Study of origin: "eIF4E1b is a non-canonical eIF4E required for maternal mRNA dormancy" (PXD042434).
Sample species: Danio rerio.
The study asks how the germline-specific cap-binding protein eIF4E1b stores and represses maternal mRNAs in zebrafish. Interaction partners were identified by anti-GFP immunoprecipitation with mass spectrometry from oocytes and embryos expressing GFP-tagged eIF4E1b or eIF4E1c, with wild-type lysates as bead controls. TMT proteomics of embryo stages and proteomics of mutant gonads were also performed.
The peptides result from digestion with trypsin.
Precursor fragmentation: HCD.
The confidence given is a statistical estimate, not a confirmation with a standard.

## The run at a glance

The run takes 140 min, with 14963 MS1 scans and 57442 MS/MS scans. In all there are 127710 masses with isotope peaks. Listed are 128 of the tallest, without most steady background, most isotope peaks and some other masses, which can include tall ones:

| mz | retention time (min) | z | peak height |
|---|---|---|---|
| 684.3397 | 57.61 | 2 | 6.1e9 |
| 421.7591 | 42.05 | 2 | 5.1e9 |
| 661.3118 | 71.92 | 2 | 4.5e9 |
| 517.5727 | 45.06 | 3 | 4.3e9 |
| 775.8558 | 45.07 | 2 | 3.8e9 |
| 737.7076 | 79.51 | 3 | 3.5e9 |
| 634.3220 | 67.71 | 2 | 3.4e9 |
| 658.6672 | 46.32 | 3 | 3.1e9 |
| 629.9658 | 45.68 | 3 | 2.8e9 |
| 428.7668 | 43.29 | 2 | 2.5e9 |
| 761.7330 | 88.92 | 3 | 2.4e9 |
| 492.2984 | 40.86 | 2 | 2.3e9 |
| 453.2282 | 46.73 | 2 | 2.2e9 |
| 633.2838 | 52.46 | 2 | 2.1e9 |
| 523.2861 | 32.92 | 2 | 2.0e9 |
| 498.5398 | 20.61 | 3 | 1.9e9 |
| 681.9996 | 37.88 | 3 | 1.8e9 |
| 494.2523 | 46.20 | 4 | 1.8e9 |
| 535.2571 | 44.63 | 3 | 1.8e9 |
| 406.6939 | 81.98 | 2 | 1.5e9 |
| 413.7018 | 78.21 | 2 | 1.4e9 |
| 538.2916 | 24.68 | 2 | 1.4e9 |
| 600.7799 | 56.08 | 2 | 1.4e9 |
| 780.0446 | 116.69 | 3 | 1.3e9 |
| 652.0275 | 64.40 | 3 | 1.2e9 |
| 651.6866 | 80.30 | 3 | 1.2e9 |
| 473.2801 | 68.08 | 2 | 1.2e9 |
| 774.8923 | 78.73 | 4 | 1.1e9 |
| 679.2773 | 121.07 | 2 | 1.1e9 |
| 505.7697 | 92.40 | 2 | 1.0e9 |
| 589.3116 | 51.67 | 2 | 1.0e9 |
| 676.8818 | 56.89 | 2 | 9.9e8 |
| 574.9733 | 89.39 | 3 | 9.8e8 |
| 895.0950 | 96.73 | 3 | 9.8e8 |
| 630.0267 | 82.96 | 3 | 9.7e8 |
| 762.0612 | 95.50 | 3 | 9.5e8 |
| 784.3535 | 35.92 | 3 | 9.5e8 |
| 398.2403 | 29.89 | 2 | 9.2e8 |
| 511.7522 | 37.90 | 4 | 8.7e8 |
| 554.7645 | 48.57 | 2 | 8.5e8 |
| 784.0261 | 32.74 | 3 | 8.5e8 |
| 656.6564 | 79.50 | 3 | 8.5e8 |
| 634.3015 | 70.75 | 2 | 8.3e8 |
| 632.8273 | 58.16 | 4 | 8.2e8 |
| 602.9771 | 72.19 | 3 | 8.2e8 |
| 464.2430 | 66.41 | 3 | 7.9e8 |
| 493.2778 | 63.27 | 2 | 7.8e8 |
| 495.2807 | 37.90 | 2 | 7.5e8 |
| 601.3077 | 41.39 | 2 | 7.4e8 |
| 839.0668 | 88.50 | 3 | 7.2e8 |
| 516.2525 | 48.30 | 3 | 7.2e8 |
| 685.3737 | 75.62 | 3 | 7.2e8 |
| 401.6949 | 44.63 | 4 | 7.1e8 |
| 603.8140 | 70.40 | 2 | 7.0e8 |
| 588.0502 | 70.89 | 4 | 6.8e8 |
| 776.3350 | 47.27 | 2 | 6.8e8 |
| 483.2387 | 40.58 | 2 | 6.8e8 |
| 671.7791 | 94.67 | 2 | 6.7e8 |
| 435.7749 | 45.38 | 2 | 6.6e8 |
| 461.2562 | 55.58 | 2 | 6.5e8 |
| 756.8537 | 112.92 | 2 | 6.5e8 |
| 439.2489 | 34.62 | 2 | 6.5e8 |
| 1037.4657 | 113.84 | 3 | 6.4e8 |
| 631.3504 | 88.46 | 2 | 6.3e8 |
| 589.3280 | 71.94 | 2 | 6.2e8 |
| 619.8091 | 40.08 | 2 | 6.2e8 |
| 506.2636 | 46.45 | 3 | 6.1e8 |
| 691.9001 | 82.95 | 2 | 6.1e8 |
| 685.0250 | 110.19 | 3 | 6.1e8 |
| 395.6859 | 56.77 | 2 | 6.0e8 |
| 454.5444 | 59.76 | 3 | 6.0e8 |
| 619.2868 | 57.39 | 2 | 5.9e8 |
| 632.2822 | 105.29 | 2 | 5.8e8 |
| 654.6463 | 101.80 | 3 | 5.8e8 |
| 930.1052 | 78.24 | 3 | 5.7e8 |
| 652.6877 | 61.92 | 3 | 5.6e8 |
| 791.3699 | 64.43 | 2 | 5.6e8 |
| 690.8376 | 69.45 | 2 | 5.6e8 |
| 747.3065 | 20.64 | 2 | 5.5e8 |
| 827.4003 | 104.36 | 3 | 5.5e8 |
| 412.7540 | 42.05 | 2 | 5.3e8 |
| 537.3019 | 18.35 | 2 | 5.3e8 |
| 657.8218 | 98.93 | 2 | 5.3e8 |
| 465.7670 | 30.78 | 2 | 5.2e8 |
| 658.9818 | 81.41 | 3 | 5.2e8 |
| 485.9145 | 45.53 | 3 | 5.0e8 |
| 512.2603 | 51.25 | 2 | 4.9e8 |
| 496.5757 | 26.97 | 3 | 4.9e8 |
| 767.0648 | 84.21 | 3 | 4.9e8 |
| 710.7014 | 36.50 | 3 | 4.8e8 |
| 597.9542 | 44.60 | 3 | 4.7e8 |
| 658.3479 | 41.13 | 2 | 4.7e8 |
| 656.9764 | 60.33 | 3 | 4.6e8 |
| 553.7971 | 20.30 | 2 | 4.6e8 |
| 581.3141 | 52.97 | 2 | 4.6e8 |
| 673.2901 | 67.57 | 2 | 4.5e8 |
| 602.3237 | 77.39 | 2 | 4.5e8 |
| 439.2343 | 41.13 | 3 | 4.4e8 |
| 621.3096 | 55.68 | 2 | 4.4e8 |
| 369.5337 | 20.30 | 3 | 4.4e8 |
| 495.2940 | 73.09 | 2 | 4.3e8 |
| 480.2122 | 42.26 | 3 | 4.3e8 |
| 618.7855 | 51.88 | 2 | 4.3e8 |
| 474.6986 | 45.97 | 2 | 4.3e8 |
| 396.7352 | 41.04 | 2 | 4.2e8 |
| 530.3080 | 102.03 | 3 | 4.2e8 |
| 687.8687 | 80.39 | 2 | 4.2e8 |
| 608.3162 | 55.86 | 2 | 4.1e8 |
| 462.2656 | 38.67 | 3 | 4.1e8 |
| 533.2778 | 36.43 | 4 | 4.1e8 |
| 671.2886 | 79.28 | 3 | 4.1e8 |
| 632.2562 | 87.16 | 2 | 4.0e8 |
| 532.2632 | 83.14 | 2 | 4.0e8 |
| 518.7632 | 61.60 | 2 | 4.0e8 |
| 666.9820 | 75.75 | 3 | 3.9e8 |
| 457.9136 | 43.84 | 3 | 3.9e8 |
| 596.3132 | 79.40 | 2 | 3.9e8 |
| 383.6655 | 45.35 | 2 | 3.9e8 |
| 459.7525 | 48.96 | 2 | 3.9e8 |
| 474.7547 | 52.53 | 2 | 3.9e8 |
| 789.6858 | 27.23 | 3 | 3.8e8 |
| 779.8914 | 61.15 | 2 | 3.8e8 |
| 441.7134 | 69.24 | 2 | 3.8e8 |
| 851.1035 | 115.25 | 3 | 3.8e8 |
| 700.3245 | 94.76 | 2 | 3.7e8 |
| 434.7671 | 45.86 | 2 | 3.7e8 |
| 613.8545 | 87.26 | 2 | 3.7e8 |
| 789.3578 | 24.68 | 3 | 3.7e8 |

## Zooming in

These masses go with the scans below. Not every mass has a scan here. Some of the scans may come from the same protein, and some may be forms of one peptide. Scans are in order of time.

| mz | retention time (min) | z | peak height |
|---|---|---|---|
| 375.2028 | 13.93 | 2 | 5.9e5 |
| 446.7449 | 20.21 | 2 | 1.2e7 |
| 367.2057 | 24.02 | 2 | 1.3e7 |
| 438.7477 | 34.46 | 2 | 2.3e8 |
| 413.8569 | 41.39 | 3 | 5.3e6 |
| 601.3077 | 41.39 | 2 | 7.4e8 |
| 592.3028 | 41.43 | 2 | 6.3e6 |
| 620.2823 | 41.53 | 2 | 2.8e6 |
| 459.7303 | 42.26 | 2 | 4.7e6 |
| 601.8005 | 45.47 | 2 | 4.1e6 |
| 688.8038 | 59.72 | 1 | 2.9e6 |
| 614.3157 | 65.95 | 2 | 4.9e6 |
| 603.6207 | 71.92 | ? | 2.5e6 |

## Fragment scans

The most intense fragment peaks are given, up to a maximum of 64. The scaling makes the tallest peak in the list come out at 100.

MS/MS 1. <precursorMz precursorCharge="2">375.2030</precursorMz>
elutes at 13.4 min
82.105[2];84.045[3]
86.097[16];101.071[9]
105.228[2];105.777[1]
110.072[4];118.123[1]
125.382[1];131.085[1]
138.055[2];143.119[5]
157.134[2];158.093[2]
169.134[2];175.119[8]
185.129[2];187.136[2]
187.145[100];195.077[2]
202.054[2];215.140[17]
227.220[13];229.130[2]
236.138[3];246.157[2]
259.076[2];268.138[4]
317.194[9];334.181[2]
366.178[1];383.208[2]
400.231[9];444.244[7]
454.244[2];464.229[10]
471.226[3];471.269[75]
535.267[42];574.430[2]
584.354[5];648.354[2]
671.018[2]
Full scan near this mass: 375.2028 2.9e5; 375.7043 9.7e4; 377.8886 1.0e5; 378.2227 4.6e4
Ions assigned:
86.10 L/I immonium
157.13 int. LA-CO
158.09 y1-NH3
175.12 y1
185.13 int. LA
187.15 a2
215.14 b2
229.13 y2-NH3
236.14 y5-CH4SO++
246.16 y2
268.14 y5++
317.19 y3
400.23 y4-CH4SO
464.23 y4
471.27 y5-CH4SO
535.27 y5
584.35 y6-CH4SO
648.35 y6
Rank 1: TLAM[+15.9949]AAR
Posterior probability: 99%
Competing matches: n/a

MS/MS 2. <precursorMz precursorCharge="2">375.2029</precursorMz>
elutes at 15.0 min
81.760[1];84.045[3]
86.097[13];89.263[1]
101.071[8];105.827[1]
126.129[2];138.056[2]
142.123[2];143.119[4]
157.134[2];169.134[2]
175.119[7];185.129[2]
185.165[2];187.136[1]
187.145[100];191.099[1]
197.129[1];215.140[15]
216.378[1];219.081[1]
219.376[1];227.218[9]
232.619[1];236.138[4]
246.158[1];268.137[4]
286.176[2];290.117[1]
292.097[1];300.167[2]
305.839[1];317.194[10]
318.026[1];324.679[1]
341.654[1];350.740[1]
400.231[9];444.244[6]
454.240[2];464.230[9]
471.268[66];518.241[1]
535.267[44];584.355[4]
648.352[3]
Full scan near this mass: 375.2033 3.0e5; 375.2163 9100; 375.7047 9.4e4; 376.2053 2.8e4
Same precursor as scan 1, but 2 min later. Shared peaks include that scan's b2, y1, y2, y3, y4, y5, y5++ and y6.
Ions assigned:
86.10 L/I immonium
157.13 int. LA-CO
175.12 y1
185.13 int. LA
187.15 a2
197.13 b2-H2O
215.14 b2
219.08 int. AM[+15.9949]
232.62 y4++
236.14 y5-CH4SO++
246.16 y2
268.14 y5++
286.18 b3
290.12 int. AM[+15.9949]A
300.17 y3-NH3
317.19 y3
324.68 y6++
400.23 y4-CH4SO
464.23 y4
471.27 y5-CH4SO
518.24 y5-NH3
535.27 y5
584.36 y6-CH4SO
648.35 y6
Rank 1: TLAM[+15.9949]AAR
Posterior probability: 99%
Competing matches: n/a

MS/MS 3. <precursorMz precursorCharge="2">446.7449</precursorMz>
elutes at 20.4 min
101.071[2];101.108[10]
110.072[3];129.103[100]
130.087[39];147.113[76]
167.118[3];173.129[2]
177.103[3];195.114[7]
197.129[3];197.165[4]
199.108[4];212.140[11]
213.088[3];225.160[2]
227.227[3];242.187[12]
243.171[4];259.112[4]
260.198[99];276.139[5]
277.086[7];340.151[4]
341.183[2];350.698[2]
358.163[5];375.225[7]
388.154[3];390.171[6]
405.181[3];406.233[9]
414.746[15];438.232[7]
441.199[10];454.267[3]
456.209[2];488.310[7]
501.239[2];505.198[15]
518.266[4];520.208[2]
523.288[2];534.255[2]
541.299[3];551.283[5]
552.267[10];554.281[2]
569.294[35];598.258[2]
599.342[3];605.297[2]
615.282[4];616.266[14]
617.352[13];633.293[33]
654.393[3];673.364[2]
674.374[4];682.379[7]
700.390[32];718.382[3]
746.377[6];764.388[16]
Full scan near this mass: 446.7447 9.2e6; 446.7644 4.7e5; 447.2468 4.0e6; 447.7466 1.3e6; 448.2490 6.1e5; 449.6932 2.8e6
Ions assigned:
101.11 a1
129.10 y1-H2O
130.09 y1-NH3
147.11 y1
212.14 b2-CH4SO
242.19 y2-H2O
243.17 y2-NH3
259.11 b2-NH3
260.20 y2
276.14 b2
277.09 int. M[+15.9949]E
340.15 int. ELD-H2O
341.18 b3-CH4SO
358.16 int. ELD
375.23 y3
388.15 b3-NH3
390.17 int. M[+15.9949]EL
405.18 b3
414.75 precursor-CH4SO++
438.23 precursor-NH3++
454.27 b4-CH4SO
488.31 y4
501.24 b4-NH3
505.20 int. M[+15.9949]ELD
518.27 b4
569.29 b5-CH4SO
599.34 y5-H2O
605.30 a5
615.28 b5-H2O
616.27 b5-NH3
617.35 y5
633.29 b5
682.38 b6-CH4SO
700.39 y6-CH4SO
718.38 a6
746.38 b6
764.39 y6
Rank 1: KM[+15.9949]ELDLK
Posterior probability: 99%
Competing matches: n/a

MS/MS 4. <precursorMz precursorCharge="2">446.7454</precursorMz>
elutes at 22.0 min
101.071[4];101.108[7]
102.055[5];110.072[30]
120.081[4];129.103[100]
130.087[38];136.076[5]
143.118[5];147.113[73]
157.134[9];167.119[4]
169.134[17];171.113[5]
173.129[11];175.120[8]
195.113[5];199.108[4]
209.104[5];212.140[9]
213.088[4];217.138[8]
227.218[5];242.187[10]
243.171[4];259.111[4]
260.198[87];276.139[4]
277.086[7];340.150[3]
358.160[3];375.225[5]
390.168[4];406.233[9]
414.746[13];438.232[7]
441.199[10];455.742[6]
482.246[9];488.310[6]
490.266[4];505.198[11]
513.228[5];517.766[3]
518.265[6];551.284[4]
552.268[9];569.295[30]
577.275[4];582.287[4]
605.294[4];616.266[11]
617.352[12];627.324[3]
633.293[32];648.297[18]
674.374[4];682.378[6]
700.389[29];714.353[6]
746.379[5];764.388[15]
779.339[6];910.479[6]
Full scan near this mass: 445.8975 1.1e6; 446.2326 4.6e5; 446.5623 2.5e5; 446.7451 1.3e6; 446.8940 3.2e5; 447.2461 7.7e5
Same precursor as scan 3, but 2 min later. Recurring here: that scan's b5, b6, y1, y2, y3, y4, y5 and y6.
Ions assigned:
101.11 a1
102.06 E immonium
129.10 y1-H2O
130.09 y1-NH3
147.11 y1
212.14 b2-CH4SO
242.19 y2-H2O
243.17 y2-NH3
259.11 b2-NH3
260.20 y2
276.14 b2
340.15 int. ELD-H2O
358.16 int. ELD
375.23 y3
390.17 int. M[+15.9949]EL
414.75 precursor-CH4SO++
438.23 precursor-NH3++
488.31 y4
505.20 int. M[+15.9949]ELD
518.27 b4
569.30 b5-CH4SO
605.29 a5
616.27 b5-NH3
617.35 y5
633.29 b5
682.38 b6-CH4SO
700.39 y6-CH4SO
746.38 b6
764.39 y6
Rank 1: KM[+15.9949]ELDLK
Posterior probability: 99%
Competing matches: n/a

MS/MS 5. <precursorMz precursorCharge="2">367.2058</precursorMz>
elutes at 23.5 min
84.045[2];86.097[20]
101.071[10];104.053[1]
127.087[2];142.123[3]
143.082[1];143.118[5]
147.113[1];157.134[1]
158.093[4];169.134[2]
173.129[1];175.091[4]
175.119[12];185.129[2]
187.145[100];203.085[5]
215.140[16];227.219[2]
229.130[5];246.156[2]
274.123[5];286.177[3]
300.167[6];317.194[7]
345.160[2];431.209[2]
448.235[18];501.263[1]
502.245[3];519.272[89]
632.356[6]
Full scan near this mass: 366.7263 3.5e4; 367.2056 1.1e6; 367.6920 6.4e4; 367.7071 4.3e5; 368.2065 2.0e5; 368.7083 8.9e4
Against scan 2, the neutral mass is about 15.99 Da lighter. Recurring here: scan 2's b2, b3, y1, y2 and y3. Moved by the same mass: that scan's y4 to 448.24, y5 to 519.27, y6 to 632.36.
Ions assigned:
86.10 L/I immonium
104.05 M immonium
143.08 int. AA
157.13 int. LA-CO
158.09 y1-NH3
175.09 int. AM-CO
175.12 y1
185.13 int. LA
187.15 a2
203.09 int. AM
215.14 b2
229.13 y2-NH3
246.16 y2
274.12 int. AMA
286.18 b3
300.17 y3-NH3
317.19 y3
345.16 int. AMAA
431.21 y4-NH3
448.24 y4
502.25 y5-NH3
519.27 y5
632.36 y6
Rank 1: TLAMAAR
Posterior probability: 99%
Competing matches: n/a

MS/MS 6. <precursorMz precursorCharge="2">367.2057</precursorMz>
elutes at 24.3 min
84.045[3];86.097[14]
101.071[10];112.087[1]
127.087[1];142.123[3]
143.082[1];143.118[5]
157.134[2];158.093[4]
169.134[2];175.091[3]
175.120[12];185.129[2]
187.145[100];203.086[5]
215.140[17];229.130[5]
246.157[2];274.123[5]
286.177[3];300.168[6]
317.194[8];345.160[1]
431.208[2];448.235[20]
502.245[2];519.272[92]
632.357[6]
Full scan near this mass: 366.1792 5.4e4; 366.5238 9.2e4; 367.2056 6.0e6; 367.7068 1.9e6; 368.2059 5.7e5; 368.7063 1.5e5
The same precursor as scan 5. Recurring here: that scan's b2, b3, y1, y2, y3, y4, y5 and y6.
Ions assigned:
86.10 L/I immonium
112.09 R-NH3 immonium
143.08 int. AA
157.13 int. LA-CO
158.09 y1-NH3
175.09 int. AM-CO
175.12 y1
185.13 int. LA
187.15 a2
203.09 int. AM
215.14 b2
229.13 y2-NH3
246.16 y2
274.12 int. AMA
286.18 b3
300.17 y3-NH3
317.19 y3
345.16 int. AMAA
431.21 y4-NH3
448.24 y4
502.25 y5-NH3
519.27 y5
632.36 y6
Rank 1: TLAMAAR
Posterior probability: 99%
Competing matches: n/a

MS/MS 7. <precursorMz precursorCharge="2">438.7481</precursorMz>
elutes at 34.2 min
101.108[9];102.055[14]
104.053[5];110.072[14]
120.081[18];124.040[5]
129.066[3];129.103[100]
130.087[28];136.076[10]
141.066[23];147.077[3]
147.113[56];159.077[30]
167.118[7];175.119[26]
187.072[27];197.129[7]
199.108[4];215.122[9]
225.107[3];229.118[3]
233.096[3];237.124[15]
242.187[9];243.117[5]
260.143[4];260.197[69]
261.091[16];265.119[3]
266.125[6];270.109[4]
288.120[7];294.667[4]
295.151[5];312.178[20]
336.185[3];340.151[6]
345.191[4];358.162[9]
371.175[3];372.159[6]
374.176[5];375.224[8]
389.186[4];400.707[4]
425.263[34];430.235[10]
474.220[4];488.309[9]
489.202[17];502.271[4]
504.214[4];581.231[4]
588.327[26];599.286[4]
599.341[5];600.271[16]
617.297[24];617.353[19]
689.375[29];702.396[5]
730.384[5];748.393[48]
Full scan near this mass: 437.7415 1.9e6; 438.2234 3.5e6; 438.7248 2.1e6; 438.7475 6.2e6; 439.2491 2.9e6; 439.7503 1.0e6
Relative to scan 3, the neutral mass is about 15.99 Da lighter. Recurring here: scan 3's y1, y2, y3, y4 and y5. Shifted by that mass: scan 3's b2 to 260.14, b3 to 389.19, b4 to 502.27, b5 to 617.30, b6 to 730.38.
Ions assigned:
101.11 a1
102.06 E immonium
104.05 M immonium
129.10 y1-H2O
130.09 y1-NH3
147.11 y1
242.19 y2-H2O
243.12 b2-NH3
260.14 b2
260.20 y2
340.15 int. ELD-H2O
358.16 int. ELD
371.18 b3-H2O
372.16 b3-NH3
374.18 int. MEL
375.22 y3
389.19 b3
430.24 precursor-NH3++
488.31 y4
489.20 int. MELD
502.27 b4
599.29 b5-H2O
599.34 y5-H2O
600.27 b5-NH3
617.30 b5
617.35 y5
730.38 b6
748.39 y6
Rank 1: KMELDLK
Posterior probability: 99%
Competing matches: n/a

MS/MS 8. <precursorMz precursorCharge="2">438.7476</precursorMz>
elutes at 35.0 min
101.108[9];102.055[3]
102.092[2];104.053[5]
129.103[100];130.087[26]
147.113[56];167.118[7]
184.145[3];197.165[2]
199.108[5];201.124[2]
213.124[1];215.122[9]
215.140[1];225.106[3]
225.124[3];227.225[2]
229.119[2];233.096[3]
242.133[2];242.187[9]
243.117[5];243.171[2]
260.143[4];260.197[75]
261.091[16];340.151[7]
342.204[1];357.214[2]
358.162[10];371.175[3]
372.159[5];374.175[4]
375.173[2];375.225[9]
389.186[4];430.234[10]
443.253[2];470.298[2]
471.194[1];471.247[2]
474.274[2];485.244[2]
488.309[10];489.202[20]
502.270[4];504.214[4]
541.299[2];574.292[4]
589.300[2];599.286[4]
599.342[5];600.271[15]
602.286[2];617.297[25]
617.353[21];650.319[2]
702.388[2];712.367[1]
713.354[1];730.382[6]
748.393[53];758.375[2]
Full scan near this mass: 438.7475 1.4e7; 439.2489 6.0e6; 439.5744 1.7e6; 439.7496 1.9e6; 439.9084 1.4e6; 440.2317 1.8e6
The same precursor as scan 7. Shared peaks include scan 7's b5, b6, y1, y2, y3, y4, y5 and y6.
Ions assigned:
101.11 a1
102.06 E immonium
104.05 M immonium
129.10 y1-H2O
130.09 y1-NH3
147.11 y1
201.12 int. LD-CO
229.12 int. LD
233.10 int. ME-CO
242.13 b2-H2O
242.19 y2-H2O
243.12 b2-NH3
243.17 y2-NH3
260.14 b2
260.20 y2
261.09 int. ME
340.15 int. ELD-H2O
342.20 int. LDL
357.21 y3-H2O
358.16 int. ELD
371.18 b3-H2O
372.16 b3-NH3
374.18 int. MEL
375.23 y3
389.19 b3
430.23 precursor-NH3++
470.30 y4-H2O
471.25 int. ELDL
474.27 a4
485.24 b4-NH3
488.31 y4
489.20 int. MELD
502.27 b4
589.30 a5
599.29 b5-H2O
599.34 y5-H2O
600.27 b5-NH3
617.30 b5
617.35 y5
702.39 a6
712.37 b6-H2O
713.35 b6-NH3
730.38 b6
748.39 y6
Rank 1: KMELDLK
Posterior probability: 99%
Competing matches: n/a

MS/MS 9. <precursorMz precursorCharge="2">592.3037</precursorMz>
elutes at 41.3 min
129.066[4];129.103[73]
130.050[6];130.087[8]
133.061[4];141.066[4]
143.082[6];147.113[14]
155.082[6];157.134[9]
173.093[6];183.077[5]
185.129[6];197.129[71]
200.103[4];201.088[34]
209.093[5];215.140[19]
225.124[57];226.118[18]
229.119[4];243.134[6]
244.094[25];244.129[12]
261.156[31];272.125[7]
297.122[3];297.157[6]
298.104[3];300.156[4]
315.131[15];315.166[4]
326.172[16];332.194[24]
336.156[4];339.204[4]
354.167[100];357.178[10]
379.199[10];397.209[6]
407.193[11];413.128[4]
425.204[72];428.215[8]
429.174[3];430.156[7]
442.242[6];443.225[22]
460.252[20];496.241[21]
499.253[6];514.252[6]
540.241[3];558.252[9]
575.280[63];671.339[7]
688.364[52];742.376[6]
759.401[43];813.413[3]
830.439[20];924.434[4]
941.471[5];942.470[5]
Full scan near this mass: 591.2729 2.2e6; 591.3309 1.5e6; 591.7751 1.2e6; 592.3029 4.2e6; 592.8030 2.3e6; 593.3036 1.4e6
Ions assigned:
129.10 y1-H2O
130.09 y1-NH3
143.08 int. AA
147.11 y1
155.08 int. E[-18.0106]A-CO
157.13 int. AI-CO
183.08 int. E[-18.0106]A
185.13 int. AI
200.10 int. QA
215.14 a2
225.12 b2-H2O
229.12 int. ID
243.13 b2
244.09 int. DQ
244.13 y2-NH3
261.16 y2
300.16 int. AID
315.13 int. DQA
315.17 y3-NH3
326.17 a3
332.19 y3
336.16 b3-H2O
354.17 b3
357.18 int. IDQ
397.21 a4
407.19 b4-H2O
425.20 b4
428.22 int. AIDQ
429.17 int. DQAN
442.24 y4-H2O
443.23 y4-NH3
460.25 y4
496.24 b5
558.25 y5-NH3
575.28 y5
671.34 y6-NH3
688.36 y6
742.38 y7-NH3
759.40 y7
813.41 y8-NH3
830.44 y8
941.47 y9
942.47 y9 isotope
Rank 1: ELE[-18.0106]AAIDQANK
Posterior probability: 85%
Competing matches: n/a

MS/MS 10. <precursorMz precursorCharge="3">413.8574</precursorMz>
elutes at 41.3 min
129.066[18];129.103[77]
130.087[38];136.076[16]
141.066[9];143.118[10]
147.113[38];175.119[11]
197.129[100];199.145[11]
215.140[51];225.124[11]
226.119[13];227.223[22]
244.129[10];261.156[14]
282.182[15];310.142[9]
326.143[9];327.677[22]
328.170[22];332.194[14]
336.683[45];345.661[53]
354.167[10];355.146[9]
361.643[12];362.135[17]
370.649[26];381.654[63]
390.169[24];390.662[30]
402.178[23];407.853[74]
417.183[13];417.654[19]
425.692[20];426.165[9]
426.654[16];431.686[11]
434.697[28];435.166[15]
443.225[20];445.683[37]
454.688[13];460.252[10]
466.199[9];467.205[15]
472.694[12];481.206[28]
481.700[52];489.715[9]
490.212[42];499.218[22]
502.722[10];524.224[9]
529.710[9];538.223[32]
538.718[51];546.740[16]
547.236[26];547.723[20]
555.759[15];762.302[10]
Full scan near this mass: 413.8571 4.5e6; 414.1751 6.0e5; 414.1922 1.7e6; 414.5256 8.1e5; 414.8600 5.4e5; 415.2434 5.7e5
Compared with scan 9, this peptide measures about 55.96 Da heavier. Shared peaks include that scan's y1, y2, y3 and y4.
Ions assigned:
129.10 y1-H2O
130.09 y1-NH3
147.11 y1
215.14 a2
225.12 b2-H2O
244.13 y2-NH3
261.16 y2
332.19 y3
354.17 b3-H2O
355.15 y6-NH3++
390.17 y7-H2O++
390.66 y7-NH3++
407.85 precursor-H2O+++
425.69 y8-H2O++
434.70 y8++
443.23 y4-NH3
460.25 y4
490.21 y9-H2O++
499.22 y9++
555.76 y10++
762.30 b7-H2O
Rank 1: ELEAAIDQANK with a calcium ion in place of two protons (+37.947 Da) (unlocalised)
Posterior probability: 90%
Competing matches: n/a

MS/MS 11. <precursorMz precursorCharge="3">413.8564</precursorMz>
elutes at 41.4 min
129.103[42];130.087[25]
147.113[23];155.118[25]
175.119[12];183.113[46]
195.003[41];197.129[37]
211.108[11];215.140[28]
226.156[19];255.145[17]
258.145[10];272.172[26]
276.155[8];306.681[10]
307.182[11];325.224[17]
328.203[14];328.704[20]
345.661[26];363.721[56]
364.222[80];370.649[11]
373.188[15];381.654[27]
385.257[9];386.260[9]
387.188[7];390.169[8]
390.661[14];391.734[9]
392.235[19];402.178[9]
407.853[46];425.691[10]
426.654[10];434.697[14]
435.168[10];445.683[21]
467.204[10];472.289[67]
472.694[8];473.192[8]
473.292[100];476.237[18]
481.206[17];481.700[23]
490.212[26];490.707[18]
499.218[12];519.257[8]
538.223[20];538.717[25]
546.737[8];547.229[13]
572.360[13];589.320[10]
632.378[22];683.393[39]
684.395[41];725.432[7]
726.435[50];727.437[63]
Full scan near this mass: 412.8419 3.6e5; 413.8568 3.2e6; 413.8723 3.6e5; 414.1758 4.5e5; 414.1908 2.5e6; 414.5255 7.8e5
Ions assigned:
129.10 y1-H2O
130.09 y1-NH3
147.11 y1
197.13 b2-H2O
215.14 b2
258.15 y2-H2O
276.16 y2
370.65 y6++
407.85 precursor-H2O+++
538.22 y4
Rank 1: LTGIDSDM[+15.9949]DEK
Posterior probability: 15%
Competing matches: ELEAAIDQANK, carrying a calcium ion in place of two protons (+37.947 Da) at an undetermined site [15%]
Another sequence also explains some of the peaks.

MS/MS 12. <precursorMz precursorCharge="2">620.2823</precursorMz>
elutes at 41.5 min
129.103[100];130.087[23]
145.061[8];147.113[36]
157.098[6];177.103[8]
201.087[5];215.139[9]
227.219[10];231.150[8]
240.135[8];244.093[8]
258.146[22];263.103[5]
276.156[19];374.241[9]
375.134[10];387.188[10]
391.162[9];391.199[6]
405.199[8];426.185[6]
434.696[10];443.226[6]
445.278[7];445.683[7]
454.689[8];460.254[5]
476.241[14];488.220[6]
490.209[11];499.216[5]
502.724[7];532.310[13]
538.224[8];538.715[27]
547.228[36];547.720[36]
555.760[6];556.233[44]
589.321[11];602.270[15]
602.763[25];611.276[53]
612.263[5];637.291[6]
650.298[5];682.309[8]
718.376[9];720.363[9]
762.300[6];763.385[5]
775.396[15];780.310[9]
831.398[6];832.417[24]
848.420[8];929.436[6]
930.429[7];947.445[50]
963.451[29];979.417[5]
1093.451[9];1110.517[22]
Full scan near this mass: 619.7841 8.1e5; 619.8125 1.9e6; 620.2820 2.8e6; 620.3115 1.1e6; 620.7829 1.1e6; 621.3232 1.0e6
The same neutral mass as scan 10, in a different charge state and at about the same time. A modification may sit on another residue here, which would move the fragments between the two sites. The peaks in common include that scan's y1, y4, y9++ and y10++.
Ions assigned:
129.10 y1-H2O
130.09 y1-NH3
147.11 y1
215.14 a2
443.23 y4-NH3
460.25 y4
490.21 y9-H2O++
499.22 y9++
555.76 y10++
611.28 precursor-H2O++
762.30 b7-H2O
780.31 b7
1093.45 b10
1110.52 y10
Rank 1: ELEAAIDQANK with a calcium ion in place of two protons (+37.947 Da); the site is not settled
Posterior probability: 90%
Competing matches: n/a

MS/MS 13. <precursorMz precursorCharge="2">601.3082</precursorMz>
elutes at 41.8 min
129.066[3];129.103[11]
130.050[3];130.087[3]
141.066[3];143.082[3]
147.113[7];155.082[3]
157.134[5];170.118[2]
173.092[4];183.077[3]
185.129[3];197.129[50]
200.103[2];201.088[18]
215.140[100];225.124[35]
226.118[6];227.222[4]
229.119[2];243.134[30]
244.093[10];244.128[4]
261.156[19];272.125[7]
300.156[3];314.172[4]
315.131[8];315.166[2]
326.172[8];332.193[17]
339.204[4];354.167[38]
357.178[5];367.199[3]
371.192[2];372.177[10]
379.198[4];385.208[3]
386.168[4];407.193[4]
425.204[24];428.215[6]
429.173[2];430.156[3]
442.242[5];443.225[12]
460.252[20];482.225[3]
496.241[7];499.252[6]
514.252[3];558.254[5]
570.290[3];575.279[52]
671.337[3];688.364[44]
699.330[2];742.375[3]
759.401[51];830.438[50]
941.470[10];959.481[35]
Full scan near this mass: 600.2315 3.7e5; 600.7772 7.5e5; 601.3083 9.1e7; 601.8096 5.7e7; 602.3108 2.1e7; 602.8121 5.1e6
Compared with scan 9, this peptide measures about 18.01 Da heavier. Recurring here: that scan's y1, y2, y3, y4, y5, y6, y7 and y8. Shifted by that mass: scan 9's b3 to 372.18, b5 to 514.25, y9 to 959.48.
Ions assigned:
129.10 y1-H2O
130.09 y1-NH3
143.08 int. AA
147.11 y1
157.13 int. AI-CO
173.09 int. EA-CO
183.08 int. EA-H2O
185.13 int. AI
200.10 int. QA
201.09 int. EA
215.14 a2
225.12 b2-H2O
229.12 int. ID
243.13 b2
244.09 int. DQ
244.13 y2-NH3
261.16 y2
272.13 int. EAA
300.16 int. AID
314.17 int. LEA
315.13 int. DQA
315.17 y3-NH3
332.19 y3
354.17 b3-H2O
357.18 int. IDQ
371.19 int. AAID
372.18 b3
385.21 int. LEAA
425.20 b4-H2O
428.22 int. AIDQ
429.17 int. DQAN
442.24 y4-H2O
443.23 y4-NH3
460.25 y4
496.24 b5-H2O
514.25 b5
558.25 y5-NH3
575.28 y5
671.34 y6-NH3
688.36 y6
759.40 y7
830.44 y8
959.48 y9
Rank 1: ELEAAIDQANK
Posterior probability: 99%
Competing matches: n/a

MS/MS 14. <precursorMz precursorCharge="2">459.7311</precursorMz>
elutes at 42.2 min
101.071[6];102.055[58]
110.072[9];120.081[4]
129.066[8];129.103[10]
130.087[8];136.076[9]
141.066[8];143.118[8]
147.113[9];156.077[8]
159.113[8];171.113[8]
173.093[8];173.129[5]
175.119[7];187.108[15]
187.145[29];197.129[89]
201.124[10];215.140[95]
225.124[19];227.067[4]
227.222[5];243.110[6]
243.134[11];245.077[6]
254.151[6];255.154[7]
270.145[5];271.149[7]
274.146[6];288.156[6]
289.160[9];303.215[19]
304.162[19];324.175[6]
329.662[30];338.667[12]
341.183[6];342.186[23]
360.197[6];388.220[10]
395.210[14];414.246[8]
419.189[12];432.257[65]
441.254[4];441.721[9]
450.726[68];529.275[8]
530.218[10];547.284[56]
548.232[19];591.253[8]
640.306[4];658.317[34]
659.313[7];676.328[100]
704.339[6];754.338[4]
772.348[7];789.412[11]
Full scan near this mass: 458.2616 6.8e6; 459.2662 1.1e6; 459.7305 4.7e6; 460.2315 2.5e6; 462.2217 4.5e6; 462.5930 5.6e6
Ions assigned:
102.06 a1
129.10 y1-H2O
130.09 y1-NH3
147.11 y1
215.14 a2
225.12 b2-H2O
227.07 int. ED-H2O
243.13 b2
245.08 int. ED
274.15 y4++
303.22 y2
329.66 y5-H2O++
338.67 y5++
395.21 y6++
414.25 y3-H2O
432.26 y3
450.73 precursor-H2O++
529.28 y4-H2O
530.22 int. EDER
547.28 y4
658.32 y5-H2O
676.33 y5
754.34 b6-H2O
772.35 b6
789.41 y6
Rank 1: ELEDERK
Posterior probability: 99%
Competing matches: n/a

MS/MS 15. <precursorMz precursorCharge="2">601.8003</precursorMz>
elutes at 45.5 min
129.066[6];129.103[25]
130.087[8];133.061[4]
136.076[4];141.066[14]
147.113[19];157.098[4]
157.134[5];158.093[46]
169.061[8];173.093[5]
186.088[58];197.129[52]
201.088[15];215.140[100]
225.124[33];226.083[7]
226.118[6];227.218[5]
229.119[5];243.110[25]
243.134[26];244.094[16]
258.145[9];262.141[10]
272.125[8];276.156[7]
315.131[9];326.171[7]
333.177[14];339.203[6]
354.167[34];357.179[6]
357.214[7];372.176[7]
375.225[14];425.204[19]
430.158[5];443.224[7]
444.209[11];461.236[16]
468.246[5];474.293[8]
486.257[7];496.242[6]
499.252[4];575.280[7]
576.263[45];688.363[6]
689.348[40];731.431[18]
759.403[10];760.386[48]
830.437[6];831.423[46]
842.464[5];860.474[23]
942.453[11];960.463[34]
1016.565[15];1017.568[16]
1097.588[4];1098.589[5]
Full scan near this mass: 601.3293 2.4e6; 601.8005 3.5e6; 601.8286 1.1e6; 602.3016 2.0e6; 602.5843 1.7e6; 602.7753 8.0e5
Compared with scan 13, this peptide measures about 0.98 Da heavier. The peaks in common include that scan's b2, b3 and y1. Shifted by that mass: scan 13's y2 to 262.14, y3 to 333.18, y4 to 461.24, y5 to 576.26, y6 to 689.35.
Ions assigned:
129.10 y1-H2O
130.09 y1-NH3
147.11 y1
173.09 int. EA-CO
201.09 int. EA
215.14 a2
225.12 b2-H2O
229.12 int. ID
243.13 b2
244.09 int. DQ
262.14 y2
272.13 int. EAA
315.13 int. DQA
333.18 y3
354.17 b3-H2O
357.18 int. IDQ
372.18 b3
425.20 b4-H2O
430.16 int. DQAN[+0.9840]
443.22 y4-H2O
444.21 y4-NH3
461.24 y4
496.24 b5-H2O
576.26 y5
689.35 y6
760.39 y7
831.42 y8
942.45 y9-H2O
960.46 y9
Rank 1: ELEAAIDQAN[+0.9840]K
Posterior probability: 99%
Competing matches: n/a

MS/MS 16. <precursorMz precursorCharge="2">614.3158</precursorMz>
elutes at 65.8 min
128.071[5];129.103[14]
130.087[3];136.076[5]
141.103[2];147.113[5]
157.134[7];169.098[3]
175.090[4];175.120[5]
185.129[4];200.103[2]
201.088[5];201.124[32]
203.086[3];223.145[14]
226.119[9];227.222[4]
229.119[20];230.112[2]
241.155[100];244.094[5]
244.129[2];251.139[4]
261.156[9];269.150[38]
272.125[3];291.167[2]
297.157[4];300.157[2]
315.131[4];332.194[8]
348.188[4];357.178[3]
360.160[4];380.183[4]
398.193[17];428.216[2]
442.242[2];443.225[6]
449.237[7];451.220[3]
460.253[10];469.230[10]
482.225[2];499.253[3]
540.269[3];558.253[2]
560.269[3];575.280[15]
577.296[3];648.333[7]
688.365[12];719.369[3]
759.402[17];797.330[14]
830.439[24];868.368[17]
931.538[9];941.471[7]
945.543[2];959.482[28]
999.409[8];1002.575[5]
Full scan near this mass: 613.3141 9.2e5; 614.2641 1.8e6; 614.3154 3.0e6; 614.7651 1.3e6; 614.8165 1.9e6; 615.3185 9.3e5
Compared with scan 13, this peptide measures about 26.02 Da heavier. The peaks in common include that scan's y2, y3, y4, y5, y6, y7, y8 and y9. Moved by the same mass: that scan's b2 to 269.15, b3 to 398.19, b5 to 540.27.
Ions assigned:
128.07 a1
129.10 y1-H2O
130.09 y1-NH3
147.11 y1
157.13 int. AI-CO
185.13 int. AI
200.10 int. QA
201.09 int. EA
201.12 int. ID-CO
229.12 int. ID
241.16 a2
244.09 int. DQ
244.13 y2-NH3
251.14 b2-H2O
261.16 y2
269.15 b2
272.13 int. EAA
300.16 int. AID
315.13 int. DQA
332.19 y3
357.18 int. IDQ
380.18 b3-H2O
398.19 b3
428.22 int. AIDQ
442.24 y4-H2O
443.23 y4-NH3
451.22 b4-H2O
460.25 y4
469.23 b4
540.27 b5
558.25 y5-NH3
575.28 y5
688.37 y6
759.40 y7
830.44 y8
941.47 y9-H2O
959.48 y9
Rank 1: [+26.0157]-ELEAAIDQANK
Posterior probability: 85%
Competing matches: n/a

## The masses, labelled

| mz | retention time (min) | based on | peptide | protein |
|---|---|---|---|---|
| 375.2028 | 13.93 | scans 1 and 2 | TLAM[+15.9949]AAR | myh9b |
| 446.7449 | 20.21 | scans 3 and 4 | KM[+15.9949]ELDLK | myh9b |
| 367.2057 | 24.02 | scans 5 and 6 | TLAMAAR | myh9b |
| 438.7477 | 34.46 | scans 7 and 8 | KMELDLK | myh9b |
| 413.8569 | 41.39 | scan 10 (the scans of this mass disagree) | ELEAAIDQANK plus a calcium ion in place of two protons (+37.947 Da), site not determined | myh9b |
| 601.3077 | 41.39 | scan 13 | ELEAAIDQANK | myh9b |
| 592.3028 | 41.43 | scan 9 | ELE[-18.0106]AAIDQANK | myh9b |
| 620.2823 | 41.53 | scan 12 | ELEAAIDQANK with a calcium ion in place of two protons (+37.947 Da); the site is not settled | myh9b |
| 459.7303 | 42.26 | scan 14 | ELEDERK | myh9b |
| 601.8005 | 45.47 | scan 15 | ELEAAIDQAN[+0.9840]K | myh9b |
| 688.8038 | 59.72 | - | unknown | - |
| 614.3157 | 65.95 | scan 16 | [+26.0157]-ELEAAIDQANK | myh9b |
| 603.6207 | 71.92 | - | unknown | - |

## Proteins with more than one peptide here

- Scans 1, 2, 3, 4, 5, 6, 7, 8, 9, 10, 12, 13, 14, 15 and 16: 4 peptides of Myosin-9 isoform X1 (myh9b, A0AC58J082). These scans cover residues 1600-1606, 1609-1615 and 1617-1634 of its 1960 residues.